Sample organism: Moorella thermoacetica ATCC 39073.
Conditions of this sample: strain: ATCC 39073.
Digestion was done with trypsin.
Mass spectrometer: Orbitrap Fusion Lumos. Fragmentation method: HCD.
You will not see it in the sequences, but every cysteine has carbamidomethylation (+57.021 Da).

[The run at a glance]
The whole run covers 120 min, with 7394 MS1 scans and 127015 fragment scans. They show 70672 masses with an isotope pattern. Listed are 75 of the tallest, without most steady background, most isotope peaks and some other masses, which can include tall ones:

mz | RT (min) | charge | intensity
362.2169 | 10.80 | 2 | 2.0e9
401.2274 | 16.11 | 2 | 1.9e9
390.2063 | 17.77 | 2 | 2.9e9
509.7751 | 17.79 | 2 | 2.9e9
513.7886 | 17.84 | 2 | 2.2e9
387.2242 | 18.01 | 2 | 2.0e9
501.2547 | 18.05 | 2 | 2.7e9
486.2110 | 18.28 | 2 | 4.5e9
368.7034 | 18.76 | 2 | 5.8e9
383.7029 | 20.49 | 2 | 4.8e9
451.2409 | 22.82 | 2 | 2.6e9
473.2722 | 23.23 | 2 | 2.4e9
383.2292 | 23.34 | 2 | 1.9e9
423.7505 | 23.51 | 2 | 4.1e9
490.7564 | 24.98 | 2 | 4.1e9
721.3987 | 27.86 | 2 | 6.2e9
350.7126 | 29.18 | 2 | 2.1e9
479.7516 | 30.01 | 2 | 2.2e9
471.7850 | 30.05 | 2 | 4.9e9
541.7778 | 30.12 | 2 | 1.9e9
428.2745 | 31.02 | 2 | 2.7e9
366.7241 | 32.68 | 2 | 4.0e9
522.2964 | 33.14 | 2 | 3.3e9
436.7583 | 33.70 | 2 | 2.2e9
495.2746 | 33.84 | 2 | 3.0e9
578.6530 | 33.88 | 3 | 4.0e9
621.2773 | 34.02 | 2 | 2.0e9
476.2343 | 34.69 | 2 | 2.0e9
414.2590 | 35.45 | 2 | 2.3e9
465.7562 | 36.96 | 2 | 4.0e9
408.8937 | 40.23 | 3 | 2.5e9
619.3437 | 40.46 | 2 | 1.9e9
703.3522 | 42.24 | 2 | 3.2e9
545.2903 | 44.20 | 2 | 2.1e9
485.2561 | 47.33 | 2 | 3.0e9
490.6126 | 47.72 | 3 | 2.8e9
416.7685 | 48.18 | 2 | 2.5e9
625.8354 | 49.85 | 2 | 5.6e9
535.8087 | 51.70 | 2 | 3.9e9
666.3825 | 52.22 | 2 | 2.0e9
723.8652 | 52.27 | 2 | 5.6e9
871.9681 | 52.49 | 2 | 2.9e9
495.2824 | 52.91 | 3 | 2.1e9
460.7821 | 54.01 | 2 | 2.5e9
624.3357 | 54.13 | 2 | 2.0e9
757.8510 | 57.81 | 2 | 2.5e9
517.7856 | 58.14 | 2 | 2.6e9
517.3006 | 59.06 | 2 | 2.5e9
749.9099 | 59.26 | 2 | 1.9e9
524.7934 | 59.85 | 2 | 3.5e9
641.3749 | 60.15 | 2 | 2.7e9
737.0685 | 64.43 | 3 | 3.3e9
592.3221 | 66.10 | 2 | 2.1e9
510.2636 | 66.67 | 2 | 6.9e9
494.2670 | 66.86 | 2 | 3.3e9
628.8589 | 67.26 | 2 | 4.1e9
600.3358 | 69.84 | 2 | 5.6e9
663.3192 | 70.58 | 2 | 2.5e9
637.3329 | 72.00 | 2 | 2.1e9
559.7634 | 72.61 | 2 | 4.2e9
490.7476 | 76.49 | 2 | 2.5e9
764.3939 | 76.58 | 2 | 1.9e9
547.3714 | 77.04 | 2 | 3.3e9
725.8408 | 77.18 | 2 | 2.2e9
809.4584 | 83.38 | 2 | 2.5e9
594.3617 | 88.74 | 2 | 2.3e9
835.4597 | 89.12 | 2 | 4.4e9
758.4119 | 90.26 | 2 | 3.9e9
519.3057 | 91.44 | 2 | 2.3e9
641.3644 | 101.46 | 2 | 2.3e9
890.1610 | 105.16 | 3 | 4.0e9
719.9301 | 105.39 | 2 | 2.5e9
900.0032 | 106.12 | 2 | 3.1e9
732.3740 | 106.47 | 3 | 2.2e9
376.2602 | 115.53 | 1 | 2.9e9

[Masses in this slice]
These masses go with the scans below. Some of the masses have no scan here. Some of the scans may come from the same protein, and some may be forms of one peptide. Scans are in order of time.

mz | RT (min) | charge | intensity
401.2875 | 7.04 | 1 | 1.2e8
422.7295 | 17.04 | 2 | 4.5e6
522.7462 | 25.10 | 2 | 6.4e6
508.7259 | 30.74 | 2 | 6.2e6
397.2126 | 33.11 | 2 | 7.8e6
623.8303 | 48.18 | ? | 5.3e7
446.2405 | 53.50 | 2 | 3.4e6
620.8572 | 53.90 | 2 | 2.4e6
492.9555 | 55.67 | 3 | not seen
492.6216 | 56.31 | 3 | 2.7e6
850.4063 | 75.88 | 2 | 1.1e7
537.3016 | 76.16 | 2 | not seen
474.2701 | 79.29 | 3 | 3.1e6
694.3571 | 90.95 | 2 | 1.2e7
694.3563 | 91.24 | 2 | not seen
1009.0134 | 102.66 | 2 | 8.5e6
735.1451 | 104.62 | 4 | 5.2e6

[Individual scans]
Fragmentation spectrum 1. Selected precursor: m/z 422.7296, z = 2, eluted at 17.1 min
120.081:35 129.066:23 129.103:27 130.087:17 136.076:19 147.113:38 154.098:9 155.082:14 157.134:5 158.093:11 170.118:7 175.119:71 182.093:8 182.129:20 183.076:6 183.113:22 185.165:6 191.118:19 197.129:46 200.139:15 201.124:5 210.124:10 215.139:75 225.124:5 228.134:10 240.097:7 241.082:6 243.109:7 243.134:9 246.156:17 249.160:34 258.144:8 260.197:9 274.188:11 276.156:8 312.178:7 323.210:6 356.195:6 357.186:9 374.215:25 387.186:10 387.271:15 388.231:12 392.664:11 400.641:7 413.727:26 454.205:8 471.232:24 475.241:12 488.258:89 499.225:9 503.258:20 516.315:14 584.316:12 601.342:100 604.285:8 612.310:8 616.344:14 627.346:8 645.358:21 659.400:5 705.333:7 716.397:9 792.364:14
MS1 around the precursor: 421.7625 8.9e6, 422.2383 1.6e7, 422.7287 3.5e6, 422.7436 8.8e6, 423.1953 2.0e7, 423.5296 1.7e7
Peptide call: QAEELVR
Reliability: secure
Peaks accounted for: y1-NH3 (158.093); y1 (175.119); b2-H2O (182.093); b2-NH3 (183.076); y2 (274.188); y3 (387.271); precursor-H2O^2+ (413.727); y4 (516.315); y5-H2O (627.346); y5 (645.358); y6 (716.397)

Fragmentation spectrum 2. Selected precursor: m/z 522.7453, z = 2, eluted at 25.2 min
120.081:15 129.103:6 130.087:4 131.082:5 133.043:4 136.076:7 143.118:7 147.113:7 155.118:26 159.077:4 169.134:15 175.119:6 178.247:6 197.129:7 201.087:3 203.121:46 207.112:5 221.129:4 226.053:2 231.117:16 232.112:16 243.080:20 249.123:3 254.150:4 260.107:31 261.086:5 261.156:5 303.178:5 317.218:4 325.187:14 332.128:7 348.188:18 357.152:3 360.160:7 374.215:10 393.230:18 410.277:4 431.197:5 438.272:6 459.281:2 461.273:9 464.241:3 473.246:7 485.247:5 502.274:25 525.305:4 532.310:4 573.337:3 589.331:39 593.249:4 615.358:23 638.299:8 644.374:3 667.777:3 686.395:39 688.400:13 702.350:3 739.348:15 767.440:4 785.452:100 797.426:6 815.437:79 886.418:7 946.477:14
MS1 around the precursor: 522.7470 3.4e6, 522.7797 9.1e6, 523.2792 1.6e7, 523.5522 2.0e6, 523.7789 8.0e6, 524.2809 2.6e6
Peptide call: no peptide assigned
Several fragments fit a peptide of similar m/z: VCPVGAISGGK (2+, m/z 522.78): y1 (147.113); b2 (260.107); y3 (261.156); y4 (348.188); y5 (461.273); y6 (532.310); y7 (589.331); y8 (688.400); y9 (785.452)

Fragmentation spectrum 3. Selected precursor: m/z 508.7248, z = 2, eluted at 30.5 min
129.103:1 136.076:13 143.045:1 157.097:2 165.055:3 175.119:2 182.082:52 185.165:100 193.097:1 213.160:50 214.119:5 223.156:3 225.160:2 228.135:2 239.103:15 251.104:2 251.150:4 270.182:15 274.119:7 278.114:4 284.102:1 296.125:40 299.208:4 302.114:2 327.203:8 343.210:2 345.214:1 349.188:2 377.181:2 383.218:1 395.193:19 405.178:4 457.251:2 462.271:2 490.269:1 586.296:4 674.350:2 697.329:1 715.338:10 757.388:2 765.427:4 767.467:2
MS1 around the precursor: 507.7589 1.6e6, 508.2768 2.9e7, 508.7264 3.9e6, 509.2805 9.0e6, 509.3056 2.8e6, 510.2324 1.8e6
Peptide call: DWEENPAR
Reliability: probable
Peaks accounted for: y1 (175.119); a2 (274.119); b2-H2O (284.102); b2 (302.114); y3 (343.210); y4 (457.251); y5 (586.296); y6-H2O (697.329); y6 (715.338)

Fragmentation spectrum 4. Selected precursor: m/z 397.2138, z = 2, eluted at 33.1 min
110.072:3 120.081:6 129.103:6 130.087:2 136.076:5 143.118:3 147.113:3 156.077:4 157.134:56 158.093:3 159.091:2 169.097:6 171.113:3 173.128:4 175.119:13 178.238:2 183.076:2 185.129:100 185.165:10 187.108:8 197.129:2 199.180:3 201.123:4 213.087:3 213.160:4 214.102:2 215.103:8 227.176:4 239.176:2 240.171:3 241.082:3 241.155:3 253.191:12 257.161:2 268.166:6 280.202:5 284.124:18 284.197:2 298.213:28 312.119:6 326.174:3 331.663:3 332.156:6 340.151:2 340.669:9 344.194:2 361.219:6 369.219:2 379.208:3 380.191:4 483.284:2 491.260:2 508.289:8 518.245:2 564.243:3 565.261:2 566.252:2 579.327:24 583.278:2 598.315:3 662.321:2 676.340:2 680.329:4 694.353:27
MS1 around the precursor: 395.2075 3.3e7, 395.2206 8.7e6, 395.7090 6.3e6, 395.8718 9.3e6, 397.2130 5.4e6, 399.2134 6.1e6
Peptide call: VDAFSVR
Reliability: secure
Peaks accounted for: F immonium (120.081); y1-NH3 (158.093); y1 (175.119); a2 (187.108); b2 (215.103); y2-NH3 (257.161); y3-NH3 (344.194); y3 (361.219); y4-NH3 (491.260); y4 (508.289); y5 (579.327); y6-H2O (676.340); y6 (694.353)

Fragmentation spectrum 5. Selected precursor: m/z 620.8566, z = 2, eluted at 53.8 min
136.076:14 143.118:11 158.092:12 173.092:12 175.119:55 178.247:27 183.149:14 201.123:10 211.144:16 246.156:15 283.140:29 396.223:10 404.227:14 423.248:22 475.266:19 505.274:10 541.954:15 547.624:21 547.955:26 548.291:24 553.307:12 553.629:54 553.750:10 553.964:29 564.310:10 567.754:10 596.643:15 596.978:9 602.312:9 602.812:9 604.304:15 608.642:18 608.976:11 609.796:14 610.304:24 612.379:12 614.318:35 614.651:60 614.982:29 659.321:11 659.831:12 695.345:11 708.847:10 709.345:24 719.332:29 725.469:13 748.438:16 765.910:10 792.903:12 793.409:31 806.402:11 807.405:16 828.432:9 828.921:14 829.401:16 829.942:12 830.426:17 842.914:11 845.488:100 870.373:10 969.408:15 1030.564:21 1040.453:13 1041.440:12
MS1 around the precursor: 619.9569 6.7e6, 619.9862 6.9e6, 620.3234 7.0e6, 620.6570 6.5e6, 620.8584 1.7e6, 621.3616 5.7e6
Peptide call: LPGQPPLTVYR
Reliability: favoured
Peaks accounted for: Y immonium (136.076); y1-NH3 (158.092); y1 (175.119); a2 (183.149); b2 (211.144); int PGQ (283.140); b4 (396.223); y7^2+ (423.248); b5-H2O (475.266); y10^2+ (564.310); y6 (748.438); y7 (845.488); y9 (1030.564)

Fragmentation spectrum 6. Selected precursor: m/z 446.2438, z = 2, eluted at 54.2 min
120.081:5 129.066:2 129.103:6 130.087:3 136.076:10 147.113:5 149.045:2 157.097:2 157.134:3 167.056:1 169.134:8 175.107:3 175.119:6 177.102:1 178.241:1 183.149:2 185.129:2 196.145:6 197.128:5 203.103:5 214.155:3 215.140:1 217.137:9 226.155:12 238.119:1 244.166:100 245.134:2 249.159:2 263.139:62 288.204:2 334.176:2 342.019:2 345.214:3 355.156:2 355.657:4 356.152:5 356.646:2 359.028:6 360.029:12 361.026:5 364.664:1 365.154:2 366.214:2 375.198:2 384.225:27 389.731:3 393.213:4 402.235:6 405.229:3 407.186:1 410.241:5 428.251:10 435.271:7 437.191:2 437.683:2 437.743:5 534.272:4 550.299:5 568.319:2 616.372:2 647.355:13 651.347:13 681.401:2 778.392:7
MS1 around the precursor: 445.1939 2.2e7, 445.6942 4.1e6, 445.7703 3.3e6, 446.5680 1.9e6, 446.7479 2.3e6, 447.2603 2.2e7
Peptide call: IMLEVMR
Reliability: probable
Peaks accounted for: y1 (175.119); a2 (217.137); b2 (245.134); y3 (405.229); y4 (534.272); b5-H2O (568.319); y5 (647.355); y6 (778.392)

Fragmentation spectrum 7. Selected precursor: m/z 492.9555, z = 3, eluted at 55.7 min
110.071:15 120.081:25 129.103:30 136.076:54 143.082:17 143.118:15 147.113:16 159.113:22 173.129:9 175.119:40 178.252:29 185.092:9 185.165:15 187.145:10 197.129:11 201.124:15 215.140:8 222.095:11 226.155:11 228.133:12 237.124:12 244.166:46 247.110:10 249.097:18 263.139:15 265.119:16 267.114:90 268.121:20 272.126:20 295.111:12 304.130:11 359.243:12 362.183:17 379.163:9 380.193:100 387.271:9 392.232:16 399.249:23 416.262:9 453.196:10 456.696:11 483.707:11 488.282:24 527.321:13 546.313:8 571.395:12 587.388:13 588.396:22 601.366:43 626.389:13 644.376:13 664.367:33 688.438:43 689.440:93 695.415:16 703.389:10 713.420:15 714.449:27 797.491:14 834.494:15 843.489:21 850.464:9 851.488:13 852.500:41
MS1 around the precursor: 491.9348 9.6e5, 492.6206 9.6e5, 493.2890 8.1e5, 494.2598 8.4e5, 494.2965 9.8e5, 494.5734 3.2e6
Peptide call: KPTVTVSVSSFVPK picked at isotope +1
Reliability: probable
Peaks accounted for: F immonium (120.081); y1-H2O (129.103); y1 (147.113); b2 (226.155); y2 (244.166); b5 (527.321); b6 (626.389); y6 (664.367); b7-H2O (695.415); b7 (713.420); y8 (850.464)

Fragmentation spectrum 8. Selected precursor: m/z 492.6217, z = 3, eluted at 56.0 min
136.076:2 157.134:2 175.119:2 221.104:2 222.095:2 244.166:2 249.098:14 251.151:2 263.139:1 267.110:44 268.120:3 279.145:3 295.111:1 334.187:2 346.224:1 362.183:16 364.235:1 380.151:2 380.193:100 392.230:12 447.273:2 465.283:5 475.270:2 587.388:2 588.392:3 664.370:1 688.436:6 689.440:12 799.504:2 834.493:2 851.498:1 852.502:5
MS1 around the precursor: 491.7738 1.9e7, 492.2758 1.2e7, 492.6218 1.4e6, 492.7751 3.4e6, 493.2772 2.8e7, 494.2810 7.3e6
Peptide call: KPTVTVSVSSFVPK
Reliability: uncertain
Peaks accounted for: y2 (244.166); y9^2+ (475.270); y6 (664.370)

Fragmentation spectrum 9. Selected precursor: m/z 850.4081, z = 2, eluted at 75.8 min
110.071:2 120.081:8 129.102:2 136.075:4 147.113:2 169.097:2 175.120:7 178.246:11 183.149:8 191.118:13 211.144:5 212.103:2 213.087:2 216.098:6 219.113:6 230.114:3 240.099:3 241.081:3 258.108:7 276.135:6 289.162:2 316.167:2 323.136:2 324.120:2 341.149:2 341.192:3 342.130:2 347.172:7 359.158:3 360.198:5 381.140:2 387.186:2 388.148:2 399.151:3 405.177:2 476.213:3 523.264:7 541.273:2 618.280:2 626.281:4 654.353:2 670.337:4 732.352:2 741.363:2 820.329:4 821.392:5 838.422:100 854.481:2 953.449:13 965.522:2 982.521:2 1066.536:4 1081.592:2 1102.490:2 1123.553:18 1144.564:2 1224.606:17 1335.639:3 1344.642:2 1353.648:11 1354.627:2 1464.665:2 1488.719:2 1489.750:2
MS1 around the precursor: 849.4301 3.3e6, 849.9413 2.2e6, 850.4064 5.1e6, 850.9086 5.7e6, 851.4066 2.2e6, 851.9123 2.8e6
Peptide call: AFQETGLDPAFYANR
Reliability: secure
Peaks accounted for: F immonium (120.081); Y immonium (136.075); int PA (169.097); y1 (175.120); a2 (191.118); int DP (213.087); b2 (219.113); int QE-CO (230.114); int QE-H2O (240.099); int QE (258.108); int FQ (276.135); y2 (289.162); int PAF (316.167); int QET-H2O (341.149); b3 (347.172); int QET (359.158); y3 (360.198); int TGLD (387.186); int FQE (405.177); b4 (476.213); y4 (523.264); y5 (670.337); y13-H2O^2+ (732.352); y6 (741.363); y7-NH3 (821.392); y7 (838.422); y8 (953.449); y9 (1066.536); y10 (1123.553); y11 (1224.606); y12-H2O (1335.639); y12 (1353.648); y13-NH3 (1464.665)

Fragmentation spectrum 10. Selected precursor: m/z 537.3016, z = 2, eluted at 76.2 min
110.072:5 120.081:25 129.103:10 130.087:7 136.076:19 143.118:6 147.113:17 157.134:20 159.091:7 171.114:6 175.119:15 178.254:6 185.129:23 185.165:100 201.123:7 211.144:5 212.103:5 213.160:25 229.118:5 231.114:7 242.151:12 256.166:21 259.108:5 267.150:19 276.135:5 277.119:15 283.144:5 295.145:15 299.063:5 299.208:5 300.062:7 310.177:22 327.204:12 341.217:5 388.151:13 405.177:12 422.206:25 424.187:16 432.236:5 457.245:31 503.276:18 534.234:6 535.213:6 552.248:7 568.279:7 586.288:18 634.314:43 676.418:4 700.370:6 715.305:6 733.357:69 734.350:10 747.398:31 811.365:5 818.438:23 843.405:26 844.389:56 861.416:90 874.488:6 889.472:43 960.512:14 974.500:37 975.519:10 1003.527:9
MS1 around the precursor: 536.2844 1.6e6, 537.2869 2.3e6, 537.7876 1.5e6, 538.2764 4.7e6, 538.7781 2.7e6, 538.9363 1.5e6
Peptide call: LAAAIMAAWR
Reliability: secure
Peaks accounted for: a2 (157.134); W immonium (159.091); y1 (175.119); b2 (185.129); b3 (256.166); a4 (299.208); b4 (327.204); y3 (432.236); y4 (503.276); y5 (634.314); y6 (747.398); y7 (818.438); y8 (889.472); y9 (960.512)
Probably mixed in: VLQFEFYK (2+, m/z 537.29): y1 (147.113); b2 (213.160); y2 (310.177); b3 (341.217); y3 (457.245); y4 (586.288); y5 (733.357); y6 (861.416); y7 (974.500)

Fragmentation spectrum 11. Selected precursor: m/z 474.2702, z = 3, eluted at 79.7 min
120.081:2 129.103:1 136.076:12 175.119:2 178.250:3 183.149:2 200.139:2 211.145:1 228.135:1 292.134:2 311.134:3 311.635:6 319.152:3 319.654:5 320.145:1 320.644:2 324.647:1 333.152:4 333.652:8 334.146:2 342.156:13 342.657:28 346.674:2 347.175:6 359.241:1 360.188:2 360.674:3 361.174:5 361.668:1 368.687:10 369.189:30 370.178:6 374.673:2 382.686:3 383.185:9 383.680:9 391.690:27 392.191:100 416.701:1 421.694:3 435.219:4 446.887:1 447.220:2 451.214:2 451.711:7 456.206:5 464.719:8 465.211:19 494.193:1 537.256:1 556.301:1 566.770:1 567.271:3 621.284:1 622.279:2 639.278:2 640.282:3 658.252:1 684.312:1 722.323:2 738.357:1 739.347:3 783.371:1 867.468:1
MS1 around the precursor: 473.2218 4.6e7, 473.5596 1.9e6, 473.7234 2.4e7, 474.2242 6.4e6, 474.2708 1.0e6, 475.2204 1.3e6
Peptide call: unknown

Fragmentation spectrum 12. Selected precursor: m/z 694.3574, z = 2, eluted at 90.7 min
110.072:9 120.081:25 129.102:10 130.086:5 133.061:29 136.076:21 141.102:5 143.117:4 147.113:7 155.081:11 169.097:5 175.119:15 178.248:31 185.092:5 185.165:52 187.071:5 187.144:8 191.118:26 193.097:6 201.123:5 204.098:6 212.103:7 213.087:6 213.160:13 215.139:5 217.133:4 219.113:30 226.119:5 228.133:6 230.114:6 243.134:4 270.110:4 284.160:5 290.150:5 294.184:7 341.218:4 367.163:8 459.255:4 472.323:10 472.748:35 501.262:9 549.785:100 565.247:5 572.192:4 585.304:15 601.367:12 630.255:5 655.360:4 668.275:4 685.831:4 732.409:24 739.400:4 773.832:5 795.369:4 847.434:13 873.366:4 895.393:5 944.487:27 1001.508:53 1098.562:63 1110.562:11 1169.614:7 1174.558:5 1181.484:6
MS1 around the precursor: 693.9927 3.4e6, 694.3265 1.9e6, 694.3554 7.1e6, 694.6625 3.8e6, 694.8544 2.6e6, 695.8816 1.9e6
Peptide call: AFAPGPDMEALLR
Reliability: secure
Peaks accounted for: F immonium (120.081); int AP-CO (141.102); int PG (155.081); int AP (169.097); y1 (175.119); int PD-CO (185.092); a2 (191.118); int PD (213.087); b2 (219.113); int APG (226.119); int GPD (270.110); b3 (290.150); int PGPD (367.163); y4 (472.323); y8^2+ (472.748); y9^2+ (501.262); y10^2+ (549.785); y11^2+ (585.304); y5 (601.367); y6 (732.409); y7 (847.434); y8 (944.487); y9 (1001.508); y10 (1098.562)

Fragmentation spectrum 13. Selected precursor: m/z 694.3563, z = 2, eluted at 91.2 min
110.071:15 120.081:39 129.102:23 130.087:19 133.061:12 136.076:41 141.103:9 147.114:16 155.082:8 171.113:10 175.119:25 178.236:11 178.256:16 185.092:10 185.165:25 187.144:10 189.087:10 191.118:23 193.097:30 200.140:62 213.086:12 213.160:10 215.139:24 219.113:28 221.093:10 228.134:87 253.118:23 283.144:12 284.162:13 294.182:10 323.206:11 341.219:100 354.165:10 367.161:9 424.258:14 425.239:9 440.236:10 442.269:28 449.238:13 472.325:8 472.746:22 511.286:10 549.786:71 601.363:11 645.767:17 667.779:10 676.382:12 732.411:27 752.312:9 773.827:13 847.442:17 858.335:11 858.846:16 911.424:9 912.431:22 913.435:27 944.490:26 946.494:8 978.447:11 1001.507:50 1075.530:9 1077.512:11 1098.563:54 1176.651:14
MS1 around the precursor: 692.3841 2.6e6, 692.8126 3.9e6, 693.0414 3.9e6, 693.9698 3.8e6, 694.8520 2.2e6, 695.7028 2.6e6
Same precursor as scan 12. Recurring here: that scan's y5, y6, y7, y8, y8^2+, y9, y10 and y10^2+.
Peptide call: AFAPGPDMEALLR
Reliability: secure
Peaks accounted for: F immonium (120.081); y1 (175.119); a2 (191.118); b2 (219.113); int PGPD (367.161); y4 (472.325); y8^2+ (472.746); y10^2+ (549.786); y5 (601.363); y6 (732.411); y7 (847.442); y8 (944.490); y9 (1001.507); y10 (1098.563)

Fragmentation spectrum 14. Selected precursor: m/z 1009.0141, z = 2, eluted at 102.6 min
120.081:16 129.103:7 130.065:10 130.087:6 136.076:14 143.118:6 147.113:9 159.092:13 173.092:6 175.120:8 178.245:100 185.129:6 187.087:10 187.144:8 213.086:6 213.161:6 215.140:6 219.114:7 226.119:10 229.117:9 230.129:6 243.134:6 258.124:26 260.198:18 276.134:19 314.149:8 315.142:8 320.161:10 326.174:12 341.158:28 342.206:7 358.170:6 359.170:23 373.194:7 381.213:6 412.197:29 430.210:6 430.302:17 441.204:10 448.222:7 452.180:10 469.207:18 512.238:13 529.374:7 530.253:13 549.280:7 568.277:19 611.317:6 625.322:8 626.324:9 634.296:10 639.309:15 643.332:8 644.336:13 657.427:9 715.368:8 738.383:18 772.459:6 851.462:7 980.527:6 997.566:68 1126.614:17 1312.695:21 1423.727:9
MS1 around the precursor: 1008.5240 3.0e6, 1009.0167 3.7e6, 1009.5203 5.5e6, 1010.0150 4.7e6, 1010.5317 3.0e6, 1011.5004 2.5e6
Peptide call: AWTAFQWEPQDQVAVLK
Reliability: secure
Peaks accounted for: F immonium (120.081); y1-H2O (129.103); y1-NH3 (130.087); y1 (147.113); W immonium (159.092); int TA (173.092); int VL (213.161); int AF (219.114); int PQ (226.119); a2 (230.129); b2 (258.124); y2 (260.198); int FQ (276.134); int TAF (320.161); b3-H2O (341.158); b3 (359.170); b4-H2O (412.197); b4 (430.210); y4 (430.302); int TAFQ (448.222); int PQDQ (469.207); y5 (529.374); int PQDQV (568.277); int PQDQVA (639.309); y6 (657.427); y7 (772.459); y9 (997.566); y10 (1126.614); y11 (1312.695); y12-NH3 (1423.727)

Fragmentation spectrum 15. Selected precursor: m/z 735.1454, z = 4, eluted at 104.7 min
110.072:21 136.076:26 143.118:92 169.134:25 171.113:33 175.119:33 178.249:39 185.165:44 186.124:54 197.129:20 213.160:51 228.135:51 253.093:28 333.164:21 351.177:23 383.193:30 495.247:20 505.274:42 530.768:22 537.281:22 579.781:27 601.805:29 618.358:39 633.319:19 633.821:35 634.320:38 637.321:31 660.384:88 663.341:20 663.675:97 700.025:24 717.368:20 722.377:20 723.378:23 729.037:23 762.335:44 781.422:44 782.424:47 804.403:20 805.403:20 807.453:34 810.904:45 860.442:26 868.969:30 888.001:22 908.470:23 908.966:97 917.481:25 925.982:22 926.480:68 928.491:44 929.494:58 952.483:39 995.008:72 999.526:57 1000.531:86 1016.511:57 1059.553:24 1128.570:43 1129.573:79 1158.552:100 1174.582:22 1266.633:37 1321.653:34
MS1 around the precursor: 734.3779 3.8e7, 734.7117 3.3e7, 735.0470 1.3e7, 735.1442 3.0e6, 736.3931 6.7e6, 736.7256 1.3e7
Peptide call: VLPDLDEAYFPTRPIVPFLEVVHDR
Reliability: uncertain
Peaks accounted for: H immonium (110.072); Y immonium (136.076); y1 (175.119); a2 (185.165); b2 (213.160); y15^2+ (888.001); b9 (1016.511)

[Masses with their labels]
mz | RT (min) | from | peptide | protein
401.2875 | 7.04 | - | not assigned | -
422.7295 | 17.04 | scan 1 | QAEELVR | Radical SAM (Q2RL05)
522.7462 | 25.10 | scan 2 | not assigned | -
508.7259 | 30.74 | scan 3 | DWEENPAR | Radical SAM (Q2RL05)
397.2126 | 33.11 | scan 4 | VDAFSVR | Radical SAM (Q2RL05)
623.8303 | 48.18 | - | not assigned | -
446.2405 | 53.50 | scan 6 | IMLEVMR | Radical SAM (Q2RL05)
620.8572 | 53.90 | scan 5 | LPGQPPLTVYR (uncertain) | Uncharacterized protein (A0A1J5JYS0), if the peptide is right
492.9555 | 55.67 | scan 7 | KPTVTVSVSSFVPK picked at isotope +1 | Radical SAM (Q2RL05)
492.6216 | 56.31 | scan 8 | KPTVTVSVSSFVPK (uncertain) | Radical SAM (Q2RL05), if the peptide is right
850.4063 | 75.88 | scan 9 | AFQETGLDPAFYANR | Radical SAM (Q2RL05)
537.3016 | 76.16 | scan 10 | LAAAIMAAWR | Radical SAM (Q2RL05)
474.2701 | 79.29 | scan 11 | not assigned | -
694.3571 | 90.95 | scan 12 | AFAPGPDMEALLR | Radical SAM (Q2RL05)
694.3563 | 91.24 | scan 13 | AFAPGPDMEALLR | Radical SAM (Q2RL05)
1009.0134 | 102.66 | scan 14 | AWTAFQWEPQDQVAVLK | Radical SAM (Q2RL05)
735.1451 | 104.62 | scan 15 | VLPDLDEAYFPTRPIVPFLEVVHDR (uncertain) | Radical SAM (Q2RL05), if the peptide is right

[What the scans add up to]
- Scans 1, 3, 4, 6, 7, 9, 10, 12, 13 and 14: 9 peptides of Radical SAM (Moth_0554, Q2RL05). These scans cover residues 30-37, 73-85, 262-268, 297-303, 348-354, 444-474, 512-521 and 541-555 of its 626 residues. Scans 8 and 15 may belong here too.